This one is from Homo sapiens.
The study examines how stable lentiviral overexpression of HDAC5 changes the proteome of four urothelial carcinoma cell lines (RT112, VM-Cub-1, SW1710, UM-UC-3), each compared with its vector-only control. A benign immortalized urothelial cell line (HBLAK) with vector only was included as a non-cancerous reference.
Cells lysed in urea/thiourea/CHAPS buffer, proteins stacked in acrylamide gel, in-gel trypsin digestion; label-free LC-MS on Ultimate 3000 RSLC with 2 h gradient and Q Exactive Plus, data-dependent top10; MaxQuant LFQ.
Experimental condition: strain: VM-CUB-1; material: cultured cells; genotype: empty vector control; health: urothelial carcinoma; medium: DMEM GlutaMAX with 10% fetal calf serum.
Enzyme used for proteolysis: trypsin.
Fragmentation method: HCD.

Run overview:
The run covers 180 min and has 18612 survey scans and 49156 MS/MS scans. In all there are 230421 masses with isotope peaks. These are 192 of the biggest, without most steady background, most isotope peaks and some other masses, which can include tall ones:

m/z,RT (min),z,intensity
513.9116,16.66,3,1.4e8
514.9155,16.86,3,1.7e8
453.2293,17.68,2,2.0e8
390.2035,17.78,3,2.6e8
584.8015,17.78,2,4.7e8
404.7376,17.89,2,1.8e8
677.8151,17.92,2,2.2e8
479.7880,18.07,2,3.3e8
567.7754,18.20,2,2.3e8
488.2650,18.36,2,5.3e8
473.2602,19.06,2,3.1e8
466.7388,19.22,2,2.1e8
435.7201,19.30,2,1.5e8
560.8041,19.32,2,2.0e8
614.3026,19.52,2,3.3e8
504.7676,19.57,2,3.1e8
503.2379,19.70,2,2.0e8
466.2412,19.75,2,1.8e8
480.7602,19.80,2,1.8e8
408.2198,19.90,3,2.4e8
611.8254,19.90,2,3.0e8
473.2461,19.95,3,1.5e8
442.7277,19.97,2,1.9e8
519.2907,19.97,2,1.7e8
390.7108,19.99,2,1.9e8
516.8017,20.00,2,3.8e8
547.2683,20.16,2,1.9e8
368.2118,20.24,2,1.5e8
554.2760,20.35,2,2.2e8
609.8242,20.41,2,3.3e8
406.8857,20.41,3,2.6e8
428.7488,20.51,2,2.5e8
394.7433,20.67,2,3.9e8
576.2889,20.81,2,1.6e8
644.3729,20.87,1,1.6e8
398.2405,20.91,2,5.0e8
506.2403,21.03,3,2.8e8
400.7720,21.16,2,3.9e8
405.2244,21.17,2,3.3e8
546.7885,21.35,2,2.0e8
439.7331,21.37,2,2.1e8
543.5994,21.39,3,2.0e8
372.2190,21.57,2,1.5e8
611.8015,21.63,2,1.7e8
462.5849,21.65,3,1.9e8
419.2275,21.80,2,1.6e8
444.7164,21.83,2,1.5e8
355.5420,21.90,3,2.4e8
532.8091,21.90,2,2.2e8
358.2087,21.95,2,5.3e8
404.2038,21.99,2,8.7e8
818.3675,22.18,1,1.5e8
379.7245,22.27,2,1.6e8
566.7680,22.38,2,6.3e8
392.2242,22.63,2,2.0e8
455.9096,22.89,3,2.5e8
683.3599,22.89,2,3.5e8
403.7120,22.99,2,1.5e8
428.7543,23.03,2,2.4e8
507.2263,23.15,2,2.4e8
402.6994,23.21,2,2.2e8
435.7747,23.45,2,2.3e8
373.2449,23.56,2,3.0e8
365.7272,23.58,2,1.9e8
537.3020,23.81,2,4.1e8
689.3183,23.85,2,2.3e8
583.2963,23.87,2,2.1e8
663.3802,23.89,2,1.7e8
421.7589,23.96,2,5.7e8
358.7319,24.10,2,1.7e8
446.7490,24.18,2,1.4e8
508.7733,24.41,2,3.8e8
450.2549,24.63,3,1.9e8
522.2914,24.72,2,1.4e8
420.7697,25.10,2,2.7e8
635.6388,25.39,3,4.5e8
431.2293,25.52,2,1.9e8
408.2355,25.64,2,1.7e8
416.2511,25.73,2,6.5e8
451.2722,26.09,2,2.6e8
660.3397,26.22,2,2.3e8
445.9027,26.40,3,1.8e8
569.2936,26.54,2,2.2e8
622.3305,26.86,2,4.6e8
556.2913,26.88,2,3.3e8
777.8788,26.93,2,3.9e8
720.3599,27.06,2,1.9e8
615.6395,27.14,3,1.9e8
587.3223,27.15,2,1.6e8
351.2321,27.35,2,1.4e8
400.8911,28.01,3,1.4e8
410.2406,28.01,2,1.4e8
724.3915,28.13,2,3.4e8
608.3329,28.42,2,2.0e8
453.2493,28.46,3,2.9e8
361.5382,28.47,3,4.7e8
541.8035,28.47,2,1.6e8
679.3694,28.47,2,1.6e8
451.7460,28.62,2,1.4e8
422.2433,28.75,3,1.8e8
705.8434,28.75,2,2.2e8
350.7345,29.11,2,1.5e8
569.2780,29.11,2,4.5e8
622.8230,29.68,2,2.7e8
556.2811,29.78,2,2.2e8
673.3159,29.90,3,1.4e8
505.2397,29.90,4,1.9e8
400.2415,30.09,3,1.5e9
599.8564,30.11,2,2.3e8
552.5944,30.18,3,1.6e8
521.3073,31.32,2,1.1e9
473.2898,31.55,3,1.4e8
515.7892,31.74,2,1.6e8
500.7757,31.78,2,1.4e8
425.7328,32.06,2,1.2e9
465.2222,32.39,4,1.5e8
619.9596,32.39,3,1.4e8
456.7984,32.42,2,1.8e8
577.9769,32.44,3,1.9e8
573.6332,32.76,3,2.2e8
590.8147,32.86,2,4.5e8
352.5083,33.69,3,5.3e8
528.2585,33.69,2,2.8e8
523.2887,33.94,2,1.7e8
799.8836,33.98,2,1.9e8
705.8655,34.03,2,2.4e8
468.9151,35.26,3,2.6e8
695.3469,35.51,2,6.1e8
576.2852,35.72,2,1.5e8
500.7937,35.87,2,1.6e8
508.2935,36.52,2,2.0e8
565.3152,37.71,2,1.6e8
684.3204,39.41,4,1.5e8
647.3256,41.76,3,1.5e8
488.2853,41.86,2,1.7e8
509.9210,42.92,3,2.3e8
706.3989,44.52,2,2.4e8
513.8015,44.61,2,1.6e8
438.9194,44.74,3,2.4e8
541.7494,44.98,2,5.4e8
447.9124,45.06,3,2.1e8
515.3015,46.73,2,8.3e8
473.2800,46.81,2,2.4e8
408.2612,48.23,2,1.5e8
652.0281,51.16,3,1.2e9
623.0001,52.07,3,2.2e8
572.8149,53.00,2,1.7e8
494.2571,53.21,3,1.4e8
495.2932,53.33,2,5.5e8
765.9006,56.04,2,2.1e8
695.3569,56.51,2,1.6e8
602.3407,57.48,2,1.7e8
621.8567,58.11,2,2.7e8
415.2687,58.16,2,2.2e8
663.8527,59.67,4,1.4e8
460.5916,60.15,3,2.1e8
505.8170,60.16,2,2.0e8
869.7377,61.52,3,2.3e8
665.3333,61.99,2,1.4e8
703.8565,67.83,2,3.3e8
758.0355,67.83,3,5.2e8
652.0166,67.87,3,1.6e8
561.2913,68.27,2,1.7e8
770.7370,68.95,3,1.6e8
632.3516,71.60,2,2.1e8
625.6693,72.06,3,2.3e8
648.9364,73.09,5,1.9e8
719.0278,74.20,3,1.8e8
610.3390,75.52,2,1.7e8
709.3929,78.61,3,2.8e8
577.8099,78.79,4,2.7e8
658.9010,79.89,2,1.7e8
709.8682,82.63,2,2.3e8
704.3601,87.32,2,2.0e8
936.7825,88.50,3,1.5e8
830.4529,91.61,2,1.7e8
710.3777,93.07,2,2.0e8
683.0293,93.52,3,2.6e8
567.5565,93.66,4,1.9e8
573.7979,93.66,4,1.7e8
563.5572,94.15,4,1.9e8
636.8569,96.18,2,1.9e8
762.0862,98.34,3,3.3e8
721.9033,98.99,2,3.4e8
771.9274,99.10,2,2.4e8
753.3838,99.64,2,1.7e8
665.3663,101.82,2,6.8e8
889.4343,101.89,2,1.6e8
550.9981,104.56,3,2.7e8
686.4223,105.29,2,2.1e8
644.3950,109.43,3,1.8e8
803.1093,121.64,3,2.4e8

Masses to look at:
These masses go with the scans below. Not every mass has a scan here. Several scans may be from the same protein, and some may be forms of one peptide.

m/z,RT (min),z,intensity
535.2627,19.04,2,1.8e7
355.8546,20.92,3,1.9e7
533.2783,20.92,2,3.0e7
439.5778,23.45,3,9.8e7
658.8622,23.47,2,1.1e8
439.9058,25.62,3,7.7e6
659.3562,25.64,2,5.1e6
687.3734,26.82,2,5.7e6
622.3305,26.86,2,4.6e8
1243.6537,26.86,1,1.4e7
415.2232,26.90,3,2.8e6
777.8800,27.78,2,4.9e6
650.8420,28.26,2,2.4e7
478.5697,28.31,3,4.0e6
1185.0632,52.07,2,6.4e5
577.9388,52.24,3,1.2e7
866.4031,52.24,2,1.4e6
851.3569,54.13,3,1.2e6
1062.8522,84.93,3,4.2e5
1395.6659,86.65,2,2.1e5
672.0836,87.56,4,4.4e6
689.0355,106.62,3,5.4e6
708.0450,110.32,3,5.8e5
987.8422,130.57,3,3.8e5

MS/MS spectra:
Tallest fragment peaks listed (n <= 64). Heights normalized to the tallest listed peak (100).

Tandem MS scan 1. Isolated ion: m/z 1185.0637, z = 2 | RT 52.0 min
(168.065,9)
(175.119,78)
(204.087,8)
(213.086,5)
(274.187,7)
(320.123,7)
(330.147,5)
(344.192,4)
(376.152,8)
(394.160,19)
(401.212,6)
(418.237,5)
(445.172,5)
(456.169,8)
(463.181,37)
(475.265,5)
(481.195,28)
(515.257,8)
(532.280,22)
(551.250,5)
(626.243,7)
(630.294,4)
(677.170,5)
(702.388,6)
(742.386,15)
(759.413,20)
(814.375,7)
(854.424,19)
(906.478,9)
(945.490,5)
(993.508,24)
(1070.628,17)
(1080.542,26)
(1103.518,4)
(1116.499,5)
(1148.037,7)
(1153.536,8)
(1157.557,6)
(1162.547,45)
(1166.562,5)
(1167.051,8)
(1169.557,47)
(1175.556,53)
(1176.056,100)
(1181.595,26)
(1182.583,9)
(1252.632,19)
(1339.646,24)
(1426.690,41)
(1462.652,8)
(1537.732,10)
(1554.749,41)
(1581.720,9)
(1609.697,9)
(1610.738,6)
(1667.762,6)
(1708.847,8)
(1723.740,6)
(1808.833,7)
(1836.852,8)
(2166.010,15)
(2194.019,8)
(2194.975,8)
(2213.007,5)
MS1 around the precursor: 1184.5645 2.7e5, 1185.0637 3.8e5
Top candidate: [Carbamidomethyl]-TSYSYRQSSATSSFGGLGGGSVR (moderate, 75%)
Protein: Keratin, type I cytoskeletal 19 (KRT19, P08727) (or a close relative), if the peptide is right
Fragment annotation: {"y1": 175.119, "y2": 274.187, "y3-NH3": 344.192, "y4-NH3": 401.212, "y4": 418.237, "y5": 475.265, "y6-NH3": 515.257, "y6": 532.280, "y8": 702.388, "y9-NH3": 742.386, "y9": 759.413, "y10": 906.478, "y11": 993.508, "y12": 1080.542, "p-H2O^2+": 1176.056, "y13": 1181.595, "y14": 1252.632, "y15": 1339.646, "y16": 1426.690, "y17-NH3": 1537.732, "y17": 1554.749, "b14": 1610.738, "b15": 1667.762, "y22-NH3": 2194.019, "b22": 2194.975}

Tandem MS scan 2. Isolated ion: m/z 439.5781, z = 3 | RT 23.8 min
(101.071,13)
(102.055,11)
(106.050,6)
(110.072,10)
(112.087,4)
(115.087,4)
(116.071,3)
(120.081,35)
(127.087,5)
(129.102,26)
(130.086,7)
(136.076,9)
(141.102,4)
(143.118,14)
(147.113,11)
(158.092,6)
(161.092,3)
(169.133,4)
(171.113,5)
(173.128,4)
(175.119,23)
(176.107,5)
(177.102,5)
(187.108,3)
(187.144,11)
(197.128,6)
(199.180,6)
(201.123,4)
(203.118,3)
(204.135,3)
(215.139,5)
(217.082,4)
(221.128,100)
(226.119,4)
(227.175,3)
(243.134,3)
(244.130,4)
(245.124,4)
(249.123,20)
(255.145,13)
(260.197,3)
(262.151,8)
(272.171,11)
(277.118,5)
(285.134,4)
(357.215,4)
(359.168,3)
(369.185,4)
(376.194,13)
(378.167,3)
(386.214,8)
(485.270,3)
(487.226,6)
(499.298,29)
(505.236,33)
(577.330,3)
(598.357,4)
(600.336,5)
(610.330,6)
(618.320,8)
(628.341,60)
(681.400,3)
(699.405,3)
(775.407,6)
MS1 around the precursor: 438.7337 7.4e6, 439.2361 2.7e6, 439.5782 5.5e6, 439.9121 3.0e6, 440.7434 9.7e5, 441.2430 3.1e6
Top candidate: DKILGATIENSR (very strong, 99%)
Protein: Keratin, type I cytoskeletal 19 (KRT19, P08727) (or a close relative)
Fragment annotation: {"immonium E": 102.055, "immonium R-NH3": 112.087, "y1-NH3": 158.092, "y1": 175.119, "b2-H2O": 226.119, "b2": 244.130, "y2-NH3": 245.124, "y2": 262.151, "b3": 357.215, "y3-NH3": 359.168, "y3": 376.194, "y4-H2O": 487.226, "y4": 505.236, "b6": 598.357, "y5": 618.320, "b7-H2O": 681.400, "b7": 699.405}

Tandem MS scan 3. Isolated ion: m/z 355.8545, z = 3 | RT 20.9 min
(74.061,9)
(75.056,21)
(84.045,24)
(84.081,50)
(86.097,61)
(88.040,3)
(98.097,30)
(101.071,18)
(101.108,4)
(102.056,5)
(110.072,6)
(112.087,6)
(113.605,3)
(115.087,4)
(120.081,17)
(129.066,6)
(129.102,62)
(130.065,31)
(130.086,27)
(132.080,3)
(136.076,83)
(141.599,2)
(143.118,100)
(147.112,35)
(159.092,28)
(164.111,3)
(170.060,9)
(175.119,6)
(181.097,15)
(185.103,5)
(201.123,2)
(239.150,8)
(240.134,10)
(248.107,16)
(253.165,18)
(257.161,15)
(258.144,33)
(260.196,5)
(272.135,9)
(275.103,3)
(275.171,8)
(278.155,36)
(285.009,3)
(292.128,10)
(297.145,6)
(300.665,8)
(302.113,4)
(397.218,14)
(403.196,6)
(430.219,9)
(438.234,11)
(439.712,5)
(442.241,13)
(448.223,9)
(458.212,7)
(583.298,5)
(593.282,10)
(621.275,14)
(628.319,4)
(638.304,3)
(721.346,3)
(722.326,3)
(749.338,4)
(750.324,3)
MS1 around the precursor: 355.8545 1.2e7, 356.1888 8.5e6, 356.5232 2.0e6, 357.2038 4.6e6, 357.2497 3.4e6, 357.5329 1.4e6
Top candidate: [Carbamidomethyl]-IRDWYQK (strong, 85%)
Protein: Keratin, type I cytoskeletal 19 (KRT19, P08727) (or a close relative)
Fragment annotation: {"y1^2+": 74.061, "immonium Q-NH3": 84.045, "immonium K-NH3": 84.081, "immonium L/I": 86.097, "immonium D": 88.040, "immonium Q": 101.071, "immonium K": 101.108, "immonium R-NH3": 112.087, "y1-H2O": 129.102, "y1-NH3": 130.086, "immonium Y": 136.076, "a1": 143.118, "y1": 147.112, "immonium W": 159.092, "b2^2+": 164.111, "y2-H2O": 257.161, "y2-NH3": 258.144, "int RD": 272.135, "y2": 275.171, "int YQ": 292.128, "int DW": 302.113, "y3": 438.234, "y6-NH3^2+": 439.712, "b3": 442.241, "y6^2+": 448.223, "int RDW": 458.212, "int RDWY": 621.275, "b4": 628.319}

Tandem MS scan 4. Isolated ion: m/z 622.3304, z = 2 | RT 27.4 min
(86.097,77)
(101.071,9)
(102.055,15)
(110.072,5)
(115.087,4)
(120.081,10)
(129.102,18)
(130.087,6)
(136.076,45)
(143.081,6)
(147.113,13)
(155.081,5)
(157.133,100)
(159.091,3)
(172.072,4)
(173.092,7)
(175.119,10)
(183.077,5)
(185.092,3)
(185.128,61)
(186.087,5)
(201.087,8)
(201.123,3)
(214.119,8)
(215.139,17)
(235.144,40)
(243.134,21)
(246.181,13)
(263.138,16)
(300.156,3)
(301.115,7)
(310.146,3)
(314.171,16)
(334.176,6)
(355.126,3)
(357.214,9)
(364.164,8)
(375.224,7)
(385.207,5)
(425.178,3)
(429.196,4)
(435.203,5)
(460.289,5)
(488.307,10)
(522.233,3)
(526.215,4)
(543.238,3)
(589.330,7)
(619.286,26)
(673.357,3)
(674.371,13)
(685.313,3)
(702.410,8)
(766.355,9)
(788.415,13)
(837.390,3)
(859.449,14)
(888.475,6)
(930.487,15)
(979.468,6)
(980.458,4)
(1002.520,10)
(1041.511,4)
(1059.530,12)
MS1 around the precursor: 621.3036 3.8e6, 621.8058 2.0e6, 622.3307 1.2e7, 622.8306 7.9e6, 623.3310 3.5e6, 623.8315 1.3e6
Top candidate: ALEAANGELEVK (very strong, 99%)
Protein: Keratin, type I cytoskeletal 19 (KRT19, P08727) (or a close relative)
Fragment annotation: {"immonium L/I": 86.097, "immonium E": 102.055, "int AA-CO": 115.087, "y1-H2O": 129.102, "y1-NH3": 130.087, "int AA": 143.081, "y1": 147.113, "a2": 157.133, "int NG": 172.072, "int EA-CO": 173.092, "int EA-H2O": 183.077, "b2": 185.128, "int AN": 186.087, "int EA": 201.087, "int LE-CO": 215.139, "int LE": 243.134, "y2": 246.181, "int GEL": 300.156, "int NGE": 301.115, "b3": 314.171, "y3-H2O": 357.214, "y3": 375.224, "b4": 385.207, "int GELE": 429.196, "y4": 488.307, "y6": 674.371, "y7": 788.415, "y8": 859.449, "y9": 930.487, "b10-H2O": 980.458, "y10-H2O": 1041.511, "y10": 1059.530}

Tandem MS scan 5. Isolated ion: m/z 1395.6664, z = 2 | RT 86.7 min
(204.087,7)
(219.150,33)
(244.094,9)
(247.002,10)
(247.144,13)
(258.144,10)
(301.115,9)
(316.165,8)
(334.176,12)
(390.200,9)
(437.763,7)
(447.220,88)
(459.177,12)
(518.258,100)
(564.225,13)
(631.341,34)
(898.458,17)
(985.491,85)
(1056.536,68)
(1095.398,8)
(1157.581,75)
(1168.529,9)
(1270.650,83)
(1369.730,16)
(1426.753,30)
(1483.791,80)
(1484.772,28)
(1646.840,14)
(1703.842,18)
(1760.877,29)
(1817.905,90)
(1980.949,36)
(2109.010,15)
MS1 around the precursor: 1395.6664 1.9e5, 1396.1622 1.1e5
Top candidate: FVSSSSSGAYGGGYGGVLTASD[Dehydrated]GLLAGNEK (strong, 85%)
Protein: Keratin, type I cytoskeletal 19 (KRT19, P08727) (or a close relative)
Fragment annotation: {"a2": 219.150, "int NE": 244.094, "b2": 247.144, "y2-H2O": 258.144, "int GNE": 301.115, "b3-H2O": 316.165, "b3": 334.176, "y3": 390.200, "y4": 447.220, "y5": 518.258, "y6": 631.341, "y9": 898.458, "y10": 985.491, "y11": 1056.536, "y12": 1157.581, "y13": 1270.650, "y14": 1369.730, "y15": 1426.753, "y16": 1483.791, "y17": 1646.840, "y18": 1703.842, "y19": 1760.877, "y20": 1817.905, "y21": 1980.949, "y23": 2109.010}

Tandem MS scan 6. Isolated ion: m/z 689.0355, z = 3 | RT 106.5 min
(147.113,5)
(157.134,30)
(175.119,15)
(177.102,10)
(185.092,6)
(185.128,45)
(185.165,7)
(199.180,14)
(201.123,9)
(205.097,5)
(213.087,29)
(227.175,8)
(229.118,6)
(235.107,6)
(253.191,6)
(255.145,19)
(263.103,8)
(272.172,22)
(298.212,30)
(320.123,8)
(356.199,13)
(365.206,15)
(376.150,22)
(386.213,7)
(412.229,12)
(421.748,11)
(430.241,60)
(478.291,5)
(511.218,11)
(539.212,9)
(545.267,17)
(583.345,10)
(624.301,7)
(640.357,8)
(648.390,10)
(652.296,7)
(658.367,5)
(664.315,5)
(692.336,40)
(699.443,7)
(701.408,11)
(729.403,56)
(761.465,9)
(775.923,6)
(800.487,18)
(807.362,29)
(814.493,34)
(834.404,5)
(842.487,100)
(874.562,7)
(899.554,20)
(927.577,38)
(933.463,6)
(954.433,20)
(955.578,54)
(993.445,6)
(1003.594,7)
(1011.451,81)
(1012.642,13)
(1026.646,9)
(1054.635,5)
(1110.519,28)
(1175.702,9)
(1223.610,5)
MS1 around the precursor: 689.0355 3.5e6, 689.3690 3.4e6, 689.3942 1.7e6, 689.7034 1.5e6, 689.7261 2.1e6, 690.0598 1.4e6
Top candidate: RPFGISALIVGFDFDGTPR (very strong, 99%)
Protein: Proteasome subunit alpha type-7 (PSMA7, O14818)
Fragment annotation: {"int AL-CO": 157.134, "y1": 175.119, "int FG-CO": 177.102, "int AL": 185.128, "int LI-CO": 199.180, "int IS": 201.123, "int FG": 205.097, "int LI": 227.175, "int FD-CO": 235.107, "y2-NH3": 255.145, "int FD": 263.103, "y2": 272.172, "int ALI": 298.212, "int GFD": 320.123, "b7^2+": 365.206, "y4-H2O": 412.229, "b8^2+": 421.748, "y4": 430.241, "b9^2+": 478.291, "y5": 545.267, "b6-H2O": 640.357, "b6": 658.367, "y6": 692.336, "a7": 701.408, "b7": 729.403, "y7": 807.362, "a8": 814.493, "b8": 842.487, "a9": 927.577, "y8": 954.433, "b9": 955.578, "y9-H2O": 993.445, "y9": 1011.451, "a10": 1026.646, "b10": 1054.635, "y10": 1110.519, "y11": 1223.610}

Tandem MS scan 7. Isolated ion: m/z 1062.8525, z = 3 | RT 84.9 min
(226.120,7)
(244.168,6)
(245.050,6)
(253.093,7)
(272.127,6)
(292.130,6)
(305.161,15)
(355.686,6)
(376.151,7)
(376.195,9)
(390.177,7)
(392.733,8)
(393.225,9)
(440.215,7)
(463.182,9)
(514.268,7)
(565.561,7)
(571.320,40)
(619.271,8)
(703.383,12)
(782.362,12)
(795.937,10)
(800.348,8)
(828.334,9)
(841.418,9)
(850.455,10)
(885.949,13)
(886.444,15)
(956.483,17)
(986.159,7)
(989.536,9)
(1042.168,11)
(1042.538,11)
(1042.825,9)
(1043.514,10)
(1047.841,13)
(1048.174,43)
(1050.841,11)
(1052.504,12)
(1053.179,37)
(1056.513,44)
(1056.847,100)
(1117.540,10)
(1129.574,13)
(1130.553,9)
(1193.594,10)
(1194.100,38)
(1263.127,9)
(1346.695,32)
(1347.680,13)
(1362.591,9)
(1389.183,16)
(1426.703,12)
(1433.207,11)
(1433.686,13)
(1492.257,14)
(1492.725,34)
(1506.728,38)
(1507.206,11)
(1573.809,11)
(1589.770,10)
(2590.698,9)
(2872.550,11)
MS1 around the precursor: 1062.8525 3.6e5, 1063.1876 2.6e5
Top candidate: unidentified

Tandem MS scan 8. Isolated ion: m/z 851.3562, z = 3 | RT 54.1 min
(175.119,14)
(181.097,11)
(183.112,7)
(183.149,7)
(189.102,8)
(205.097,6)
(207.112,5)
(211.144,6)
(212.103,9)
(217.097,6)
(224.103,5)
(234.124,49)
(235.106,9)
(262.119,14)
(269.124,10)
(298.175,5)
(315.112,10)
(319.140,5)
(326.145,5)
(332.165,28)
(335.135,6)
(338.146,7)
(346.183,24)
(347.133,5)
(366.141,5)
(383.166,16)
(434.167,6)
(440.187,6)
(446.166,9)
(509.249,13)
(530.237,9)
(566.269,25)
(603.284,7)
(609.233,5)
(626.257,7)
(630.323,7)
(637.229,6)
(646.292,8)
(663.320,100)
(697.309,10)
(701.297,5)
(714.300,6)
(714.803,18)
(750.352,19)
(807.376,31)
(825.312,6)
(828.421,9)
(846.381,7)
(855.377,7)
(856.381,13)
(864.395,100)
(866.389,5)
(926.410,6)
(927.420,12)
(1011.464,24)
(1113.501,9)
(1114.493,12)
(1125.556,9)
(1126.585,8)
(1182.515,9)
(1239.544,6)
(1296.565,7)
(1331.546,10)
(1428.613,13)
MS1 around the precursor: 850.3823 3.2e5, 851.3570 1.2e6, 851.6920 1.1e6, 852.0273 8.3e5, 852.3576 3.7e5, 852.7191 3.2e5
Top candidate: [Carbamidomethyl]-GFGDGYNGYGGGPGGGNFGGSPGYGGGR (moderate, 70%)
Protein: Heterogeneous nuclear ribonucleoproteins A2/B1 (HNRNPA2B1, P22626), if the peptide is right
Fragment annotation: {"y1": 175.119, "int FG": 205.097, "int GGP": 212.103, "a2": 234.124, "b2": 262.119, "int GGGP": 269.124, "b3": 319.140, "y7^2+": 332.165, "int GYN": 335.135, "y4": 346.183, "int PGGGN": 383.166, "b4": 434.167, "y5": 509.249, "int PGGGNF": 530.237, "y6": 566.269, "y7-NH3": 646.292, "y7": 663.320, "y16^2+": 697.309, "y8": 750.352, "y9": 807.376, "b8": 825.312, "y10-H2O": 846.381, "y20-H2O^2+": 855.377, "y10": 864.395, "y11": 1011.464, "y13": 1182.515, "y14": 1239.544, "y15": 1296.565}

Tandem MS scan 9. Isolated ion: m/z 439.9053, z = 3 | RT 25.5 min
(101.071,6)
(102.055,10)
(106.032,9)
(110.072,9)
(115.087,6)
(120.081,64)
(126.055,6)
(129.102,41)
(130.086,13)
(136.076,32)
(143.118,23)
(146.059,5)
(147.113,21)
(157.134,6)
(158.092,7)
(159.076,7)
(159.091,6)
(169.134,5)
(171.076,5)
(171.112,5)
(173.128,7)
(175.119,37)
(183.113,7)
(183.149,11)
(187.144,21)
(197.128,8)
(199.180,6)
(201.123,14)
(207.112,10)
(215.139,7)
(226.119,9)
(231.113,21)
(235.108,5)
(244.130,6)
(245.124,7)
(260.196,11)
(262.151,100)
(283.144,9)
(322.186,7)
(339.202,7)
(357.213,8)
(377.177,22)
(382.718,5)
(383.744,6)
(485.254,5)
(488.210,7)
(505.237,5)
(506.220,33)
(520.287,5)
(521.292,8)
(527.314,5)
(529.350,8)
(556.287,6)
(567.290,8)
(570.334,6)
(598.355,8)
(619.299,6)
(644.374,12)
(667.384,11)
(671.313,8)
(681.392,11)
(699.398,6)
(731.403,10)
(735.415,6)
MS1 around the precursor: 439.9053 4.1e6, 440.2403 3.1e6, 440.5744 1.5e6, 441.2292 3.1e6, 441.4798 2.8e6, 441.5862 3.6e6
Relative to scan 2, the neutral mass is about 0.98 Da heavier. Shared peaks include scan 2's b2, b3, b6, b7, y1 and y2. Shifted by that mass: that scan's y3 to 377.177, y4 to 506.220, y5 to 619.299.
Top candidate: DKILGATIEN[Deamidated]SR (very strong, 99%)
Protein: Keratin, type I cytoskeletal 19 (KRT19, P08727) (or a close relative)
Fragment annotation: {"immonium E": 102.055, "y1-NH3": 158.092, "y1": 175.119, "b2-H2O": 226.119, "b2": 244.130, "y2-NH3": 245.124, "y2": 262.151, "b3-H2O": 339.202, "b3": 357.213, "y3": 377.177, "y4-H2O": 488.210, "y4": 506.220, "b5": 527.314, "b6": 598.355, "y5": 619.299, "b7-H2O": 681.392, "b7": 699.398}

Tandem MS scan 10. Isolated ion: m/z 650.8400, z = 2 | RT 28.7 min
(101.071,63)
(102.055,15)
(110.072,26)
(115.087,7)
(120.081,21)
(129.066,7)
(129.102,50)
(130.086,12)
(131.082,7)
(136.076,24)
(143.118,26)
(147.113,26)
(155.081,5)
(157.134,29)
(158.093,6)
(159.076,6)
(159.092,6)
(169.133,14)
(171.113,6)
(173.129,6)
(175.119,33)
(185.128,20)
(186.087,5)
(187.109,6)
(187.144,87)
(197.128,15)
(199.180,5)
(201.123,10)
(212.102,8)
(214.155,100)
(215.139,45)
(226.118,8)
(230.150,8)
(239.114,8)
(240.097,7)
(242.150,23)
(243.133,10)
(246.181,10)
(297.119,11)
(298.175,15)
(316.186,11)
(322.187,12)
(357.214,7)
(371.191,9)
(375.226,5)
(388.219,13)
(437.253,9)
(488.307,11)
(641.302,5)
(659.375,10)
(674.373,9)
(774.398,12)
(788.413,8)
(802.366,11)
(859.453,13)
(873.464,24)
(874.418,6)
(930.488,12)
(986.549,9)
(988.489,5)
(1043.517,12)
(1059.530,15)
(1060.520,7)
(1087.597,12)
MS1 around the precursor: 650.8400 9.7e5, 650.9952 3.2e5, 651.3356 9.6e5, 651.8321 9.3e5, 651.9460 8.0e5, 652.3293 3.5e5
Relative to scan 4, this peptide measures about 57.02 Da heavier. The peaks in common include scan 4's y2, y3, y4, y6, y7, y8, y9 and y10. Shifted by that mass: that scan's b2 to 242.150, b3 to 371.191.
Top candidate: [Carbamidomethyl]-ALEAANGELEVK (strong, 85%)
Protein: Keratin, type I cytoskeletal 19 (KRT19, P08727) (or a close relative)
Fragment annotation: {"a1": 101.071, "immonium E": 102.055, "b1": 129.066, "y1-H2O": 129.102, "y1-NH3": 130.086, "y1": 147.113, "a2": 214.155, "b2": 242.150, "y2": 246.181, "y3-H2O": 357.214, "b3": 371.191, "y3": 375.226, "y4": 488.307, "y6": 674.373, "y7": 788.413, "y8": 859.453, "y9": 930.488, "y10": 1059.530}

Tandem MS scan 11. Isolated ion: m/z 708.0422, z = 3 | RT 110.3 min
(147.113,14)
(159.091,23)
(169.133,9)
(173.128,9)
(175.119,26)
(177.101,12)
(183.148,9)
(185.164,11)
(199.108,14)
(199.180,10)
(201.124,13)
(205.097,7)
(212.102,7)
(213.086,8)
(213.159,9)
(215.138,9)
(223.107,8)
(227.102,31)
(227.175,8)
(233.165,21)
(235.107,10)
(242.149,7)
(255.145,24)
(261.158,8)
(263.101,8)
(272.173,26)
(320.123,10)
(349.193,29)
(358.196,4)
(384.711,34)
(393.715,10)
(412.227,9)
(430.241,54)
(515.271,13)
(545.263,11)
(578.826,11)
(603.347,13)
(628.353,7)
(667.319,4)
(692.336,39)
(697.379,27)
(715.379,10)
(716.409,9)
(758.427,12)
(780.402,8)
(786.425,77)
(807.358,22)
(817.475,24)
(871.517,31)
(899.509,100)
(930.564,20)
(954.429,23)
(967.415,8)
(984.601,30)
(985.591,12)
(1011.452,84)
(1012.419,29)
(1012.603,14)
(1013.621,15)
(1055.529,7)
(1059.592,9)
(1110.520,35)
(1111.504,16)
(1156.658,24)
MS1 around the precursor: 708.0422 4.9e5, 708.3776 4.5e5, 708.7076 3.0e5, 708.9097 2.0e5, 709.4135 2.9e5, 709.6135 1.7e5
Against scan 6, the neutral mass is about 57.02 Da heavier. Shared peaks include that scan's y2, y4, y5, y6, y7, y8, y9 and y10. Moved by the same mass, divided by the ion's charge: scan 6's b6 to 715.379, b7 to 786.425, b7^2+ to 393.715, b8 to 899.509, b9 to 1012.603.
Top candidate: [Carbamidomethyl]-RPFGISALIVGFDFDGTPR (moderate, 70%)
Protein: Proteasome subunit alpha type-7 (PSMA7, O14818), if the peptide is right
Fragment annotation: {"int IS-CO": 173.128, "y1": 175.119, "int FG-CO": 177.101, "int IV-CO": 185.164, "int TP": 199.108, "int LI-CO": 199.180, "int IS": 201.124, "int FG": 205.097, "int IV": 213.159, "int LI": 227.175, "int FD-CO": 235.107, "y2-NH3": 255.145, "int FD": 263.101, "y2": 272.173, "int GFD": 320.123, "b6-H2O^2+": 349.193, "b6^2+": 358.196, "b7-H2O^2+": 384.711, "b7^2+": 393.715, "y4-H2O": 412.227, "y4": 430.241, "b4": 515.271, "y5": 545.263, "b5": 628.353, "y6": 692.336, "b6-H2O": 697.379, "b6": 715.379, "a7": 758.427, "b7": 786.425, "y7": 807.358, "a8": 871.517, "b8": 899.509, "y8": 954.429, "a9": 984.601, "y9": 1011.452, "b9": 1012.603, "y10": 1110.520}

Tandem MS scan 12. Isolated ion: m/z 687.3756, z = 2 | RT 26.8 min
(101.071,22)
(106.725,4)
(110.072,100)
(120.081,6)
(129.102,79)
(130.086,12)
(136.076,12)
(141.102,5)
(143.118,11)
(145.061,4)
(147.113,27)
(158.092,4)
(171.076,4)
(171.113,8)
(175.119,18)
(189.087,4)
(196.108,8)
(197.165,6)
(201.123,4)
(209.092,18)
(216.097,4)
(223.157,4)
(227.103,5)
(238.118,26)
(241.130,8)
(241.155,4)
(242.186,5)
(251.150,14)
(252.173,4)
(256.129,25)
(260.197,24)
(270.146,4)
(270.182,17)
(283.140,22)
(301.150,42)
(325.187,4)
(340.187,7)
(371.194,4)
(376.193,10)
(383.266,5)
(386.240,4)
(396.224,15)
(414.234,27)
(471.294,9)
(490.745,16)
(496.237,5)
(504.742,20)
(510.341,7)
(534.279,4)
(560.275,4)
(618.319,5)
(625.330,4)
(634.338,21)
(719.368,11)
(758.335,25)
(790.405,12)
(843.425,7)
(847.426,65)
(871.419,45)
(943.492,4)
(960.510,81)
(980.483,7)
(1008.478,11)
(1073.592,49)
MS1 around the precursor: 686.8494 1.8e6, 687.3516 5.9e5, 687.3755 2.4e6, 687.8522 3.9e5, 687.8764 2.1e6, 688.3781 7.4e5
Top candidate: [Carbamidomethyl]-DKILGATIENSR (weak, 45%); alternatively DK[Carbamidomethyl]ILGATIENSR (very weak, 25%)
Protein: Keratin, type I cytoskeletal 19 (KRT19, P08727) (or a close relative), if the peptide is right
Fragment annotation for the first candidate: {"a1": 145.061, "y1-NH3": 158.092, "y1": 175.119, "b2-H2O": 283.140, "b2": 301.150, "y3": 376.193, "a3": 386.240, "b3-H2O": 396.224, "b3": 414.234, "y5": 618.319, "y6": 719.368, "y7": 790.405, "y8": 847.426, "y9-NH3": 943.492, "y9": 960.510, "y10": 1073.592}

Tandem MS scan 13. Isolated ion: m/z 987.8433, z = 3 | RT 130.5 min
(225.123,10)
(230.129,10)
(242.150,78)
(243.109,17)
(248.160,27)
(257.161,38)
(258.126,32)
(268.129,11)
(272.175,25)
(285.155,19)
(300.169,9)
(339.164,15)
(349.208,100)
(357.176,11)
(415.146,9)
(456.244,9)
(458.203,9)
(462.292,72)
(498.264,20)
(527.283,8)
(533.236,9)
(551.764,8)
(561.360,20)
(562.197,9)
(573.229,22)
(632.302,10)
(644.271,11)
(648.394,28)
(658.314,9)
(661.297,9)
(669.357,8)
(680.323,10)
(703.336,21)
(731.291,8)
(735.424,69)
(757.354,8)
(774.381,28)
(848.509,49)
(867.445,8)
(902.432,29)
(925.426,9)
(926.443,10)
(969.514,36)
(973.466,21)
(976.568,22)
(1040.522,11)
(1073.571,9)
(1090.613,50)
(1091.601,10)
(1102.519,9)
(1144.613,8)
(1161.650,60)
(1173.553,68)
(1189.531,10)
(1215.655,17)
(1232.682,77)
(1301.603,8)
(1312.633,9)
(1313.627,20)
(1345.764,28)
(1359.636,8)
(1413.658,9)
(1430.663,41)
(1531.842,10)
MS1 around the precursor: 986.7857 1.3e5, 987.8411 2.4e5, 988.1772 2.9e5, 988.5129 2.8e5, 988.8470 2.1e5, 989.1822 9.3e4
Top candidate: LQFGGEAAQAEAWAWLAANQLSSVITTK (very strong, 99%)
Protein: Nuclear pore complex protein Nup160 (NUP160, Q12769)
Fragment annotation: {"b2-NH3": 225.123, "int AW-CO": 230.129, "b2": 242.150, "int NQ": 243.109, "y2": 248.160, "int AW": 258.126, "y5-H2O^2+": 272.175, "int WL": 300.169, "y3": 349.208, "int AEAW": 458.203, "y4": 462.292, "y5": 561.360, "b6": 632.302, "y6": 648.394, "b7": 703.336, "y7": 735.424, "b8-NH3": 757.354, "b8": 774.381, "y8": 848.509, "b9": 902.432, "b10": 973.466, "y9": 976.568, "y10-NH3": 1073.571, "y10": 1090.613, "b11": 1102.519, "y11-NH3": 1144.613, "y11": 1161.650, "b12": 1173.553, "y12-NH3": 1215.655, "y12": 1232.682, "y13": 1345.764, "b13": 1359.636, "b14-NH3": 1413.658, "b14": 1430.663, "y14": 1531.842}

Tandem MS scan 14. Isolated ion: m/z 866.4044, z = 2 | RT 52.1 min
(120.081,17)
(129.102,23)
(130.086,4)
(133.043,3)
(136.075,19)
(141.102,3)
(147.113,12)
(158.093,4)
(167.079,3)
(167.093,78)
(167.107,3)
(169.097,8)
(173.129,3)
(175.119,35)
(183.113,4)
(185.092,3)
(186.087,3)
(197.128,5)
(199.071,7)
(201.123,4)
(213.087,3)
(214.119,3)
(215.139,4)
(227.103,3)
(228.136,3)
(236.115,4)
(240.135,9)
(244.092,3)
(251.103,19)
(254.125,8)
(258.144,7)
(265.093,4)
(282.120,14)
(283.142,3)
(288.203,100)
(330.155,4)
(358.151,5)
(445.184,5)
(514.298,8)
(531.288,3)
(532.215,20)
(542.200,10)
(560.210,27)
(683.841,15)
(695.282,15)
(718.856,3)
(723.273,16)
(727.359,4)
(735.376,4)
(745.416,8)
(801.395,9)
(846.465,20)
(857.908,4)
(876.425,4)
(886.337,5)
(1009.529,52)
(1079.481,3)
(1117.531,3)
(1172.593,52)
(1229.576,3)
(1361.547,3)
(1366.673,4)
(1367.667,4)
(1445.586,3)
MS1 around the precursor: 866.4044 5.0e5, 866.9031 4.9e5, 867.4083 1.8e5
Top candidate: DYSH[Carbamidomethyl]YYTTIQDLR (strong, 90%)
Protein: Keratin, type I cytoskeletal 19 (KRT19, P08727) (or a close relative)
Fragment annotation: {"immonium Y": 136.075, "y1-NH3": 158.093, "y1": 175.119, "int TI-H2O": 197.128, "int TI": 215.139, "int QD": 244.092, "a2": 251.103, "int SH[Carbamidomethyl]-CO": 254.125, "int SH[Carbamidomethyl]": 282.120, "y2": 288.203, "int H[Carbamidomethyl]Y-CO": 330.155, "int H[Carbamidomethyl]Y": 358.151, "int YSH[Carbamidomethyl]": 445.184, "y4": 531.288, "a4": 532.215, "b4-H2O": 542.200, "b4": 560.210, "y10^2+": 683.841, "a5": 695.282, "b5": 723.273, "y11^2+": 727.359, "y6": 745.416, "y7": 846.465, "b6": 886.337, "y8": 1009.529, "y9": 1172.593, "y10": 1366.673, "y10 isotope": 1367.667}

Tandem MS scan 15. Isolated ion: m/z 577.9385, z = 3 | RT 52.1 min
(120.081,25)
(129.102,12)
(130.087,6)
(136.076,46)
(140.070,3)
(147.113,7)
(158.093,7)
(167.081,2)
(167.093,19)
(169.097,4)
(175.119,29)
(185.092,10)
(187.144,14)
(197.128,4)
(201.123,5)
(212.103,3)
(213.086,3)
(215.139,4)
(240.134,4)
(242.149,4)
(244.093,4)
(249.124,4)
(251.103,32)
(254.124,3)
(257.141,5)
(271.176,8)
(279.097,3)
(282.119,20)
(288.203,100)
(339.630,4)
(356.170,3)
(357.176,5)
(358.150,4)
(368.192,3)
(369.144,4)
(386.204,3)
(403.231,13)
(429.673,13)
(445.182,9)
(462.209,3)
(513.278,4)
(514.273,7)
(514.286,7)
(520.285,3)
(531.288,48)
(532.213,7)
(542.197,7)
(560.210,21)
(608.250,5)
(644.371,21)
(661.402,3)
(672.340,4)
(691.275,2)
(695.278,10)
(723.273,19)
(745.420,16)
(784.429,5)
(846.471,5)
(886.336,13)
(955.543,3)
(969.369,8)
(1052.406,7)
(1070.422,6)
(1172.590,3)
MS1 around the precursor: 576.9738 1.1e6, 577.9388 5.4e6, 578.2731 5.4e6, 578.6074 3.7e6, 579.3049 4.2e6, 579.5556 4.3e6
Top candidate: DYSH[Carbamidomethyl]YYTTIQDLR (weak, 50%); alternatively [Carbamidomethyl]-DYSHYYTTIQDLR (very weak, 25%)
Protein: Keratin, type I cytoskeletal 19 (KRT19, P08727) (or a close relative), if the peptide is right
Fragment annotation for the first candidate: {"immonium Y": 136.076, "y1-NH3": 158.093, "y1": 175.119, "int TI-CO": 187.144, "int TI-H2O": 197.128, "int TI": 215.139, "int IQ": 242.149, "int QD": 244.093, "a2": 251.103, "int SH[Carbamidomethyl]-CO": 254.124, "y4-H2O^2+": 257.141, "y2-NH3": 271.176, "b2": 279.097, "int SH[Carbamidomethyl]": 282.119, "y2": 288.203, "int IQD": 357.176, "int H[Carbamidomethyl]Y": 358.150, "y3-NH3": 386.204, "y3": 403.231, "int YSH[Carbamidomethyl]": 445.182, "y4-H2O": 513.278, "y4": 531.288, "a4": 532.213, "b4-H2O": 542.197, "b4": 560.210, "int YSH[Carbamidomethyl]Y": 608.250, "y5": 644.371, "a5": 695.278, "b5": 723.273, "y6": 745.420, "y7": 846.471, "b6": 886.336, "b7-H2O": 969.369, "b8-H2O": 1070.422, "y9": 1172.590}

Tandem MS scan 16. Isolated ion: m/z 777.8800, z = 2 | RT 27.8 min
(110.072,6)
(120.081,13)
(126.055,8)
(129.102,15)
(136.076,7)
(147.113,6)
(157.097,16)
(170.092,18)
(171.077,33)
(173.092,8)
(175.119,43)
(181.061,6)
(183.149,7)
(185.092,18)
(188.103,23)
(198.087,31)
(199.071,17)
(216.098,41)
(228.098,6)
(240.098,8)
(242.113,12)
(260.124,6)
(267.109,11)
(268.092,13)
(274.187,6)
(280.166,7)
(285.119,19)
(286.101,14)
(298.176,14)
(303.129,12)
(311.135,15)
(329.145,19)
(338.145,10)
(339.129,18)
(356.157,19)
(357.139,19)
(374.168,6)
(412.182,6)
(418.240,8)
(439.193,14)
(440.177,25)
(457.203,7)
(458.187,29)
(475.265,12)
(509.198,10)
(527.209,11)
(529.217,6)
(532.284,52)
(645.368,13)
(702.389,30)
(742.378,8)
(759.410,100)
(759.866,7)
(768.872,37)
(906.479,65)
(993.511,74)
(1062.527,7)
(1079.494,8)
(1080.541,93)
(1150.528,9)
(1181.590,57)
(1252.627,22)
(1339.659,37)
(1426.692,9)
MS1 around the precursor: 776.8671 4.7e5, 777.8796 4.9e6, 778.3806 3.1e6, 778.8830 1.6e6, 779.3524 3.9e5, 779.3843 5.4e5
Top candidate: QSSATSSFGGLGGGSVR (very strong, 99%)
Protein: Keratin, type I cytoskeletal 19 (KRT19, P08727) (or a close relative)
Fragment annotation: {"immonium F": 120.081, "int AT": 173.092, "y1": 175.119, "a2": 188.103, "b2-H2O": 198.087, "b2-NH3": 199.071, "b2": 216.098, "int SAT-H2O": 242.113, "int SAT": 260.124, "y2": 274.187, "b3-H2O": 285.119, "b3-NH3": 286.101, "b3": 303.129, "b4-H2O": 356.157, "b4-NH3": 357.139, "b4": 374.168, "y4": 418.240, "b5-H2O": 457.203, "b5-NH3": 458.187, "y5": 475.265, "y6": 532.284, "y7": 645.368, "y8": 702.389, "y9-NH3": 742.378, "y9": 759.410, "p-H2O^2+": 768.872, "y10": 906.479, "y11": 993.511, "y12-H2O": 1062.527, "y12": 1080.541, "y13": 1181.590, "y14": 1252.627, "y15": 1339.659, "y16": 1426.692}

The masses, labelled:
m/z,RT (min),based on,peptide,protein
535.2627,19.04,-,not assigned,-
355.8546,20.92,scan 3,[Carbamidomethyl]-IRDWYQK,KRT19 (or a close relative)
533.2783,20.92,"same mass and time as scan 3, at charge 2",[Carbamidomethyl]-IRDWYQK,KRT19 (or a close relative)
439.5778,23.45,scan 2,DKILGATIENSR,KRT19 (or a close relative)
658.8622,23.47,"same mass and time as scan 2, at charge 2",DKILGATIENSR,KRT19 (or a close relative)
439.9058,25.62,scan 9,DKILGATIEN[Deamidated]SR,KRT19 (or a close relative)
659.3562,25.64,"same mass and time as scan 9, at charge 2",DKILGATIEN[Deamidated]SR,KRT19 (or a close relative)
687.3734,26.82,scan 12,[Carbamidomethyl]-DKILGATIENSR (only a guess),"KRT19 (or a close relative), if the peptide is right"
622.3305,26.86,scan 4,ALEAANGELEVK,KRT19 (or a close relative)
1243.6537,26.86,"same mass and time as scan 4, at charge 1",ALEAANGELEVK,KRT19 (or a close relative)
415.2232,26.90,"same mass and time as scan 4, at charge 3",ALEAANGELEVK,KRT19 (or a close relative)
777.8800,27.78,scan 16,QSSATSSFGGLGGGSVR,KRT19 (or a close relative)
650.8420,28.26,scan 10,[Carbamidomethyl]-ALEAANGELEVK,KRT19 (or a close relative)
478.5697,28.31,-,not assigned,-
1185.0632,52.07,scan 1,[Carbamidomethyl]-TSYSYRQSSATSSFGGLGGGSVR (uncertain),"KRT19 (or a close relative), if the peptide is right"
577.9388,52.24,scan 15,DYSH[Carbamidomethyl]YYTTIQDLR (only a guess),"KRT19 (or a close relative), if the peptide is right"
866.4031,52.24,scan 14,DYSH[Carbamidomethyl]YYTTIQDLR,KRT19 (or a close relative)
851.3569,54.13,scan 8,[Carbamidomethyl]-GFGDGYNGYGGGPGGGNFGGSPGYGGGR (uncertain),"HNRNPA2B1, if the peptide is right"
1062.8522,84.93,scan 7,not assigned,-
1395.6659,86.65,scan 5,FVSSSSSGAYGGGYGGVLTASD[Dehydrated]GLLAGNEK,KRT19 (or a close relative)
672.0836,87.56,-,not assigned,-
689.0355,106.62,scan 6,RPFGISALIVGFDFDGTPR,PSMA7
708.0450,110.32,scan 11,[Carbamidomethyl]-RPFGISALIVGFDFDGTPR (uncertain),"PSMA7, if the peptide is right"
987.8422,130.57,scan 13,LQFGGEAAQAEAWAWLAANQLSSVITTK,NUP160

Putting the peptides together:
- Scans 2, 3, 4, 5, 9, 10, 14 and 16: 6 peptides of Keratin, type I cytoskeletal 19 (KRT19, P08727). These scans cover residues 8-24, 52-81, 100-118 and 126-150 of its 400 residues. Scans 1, 12 and 15 may belong here too.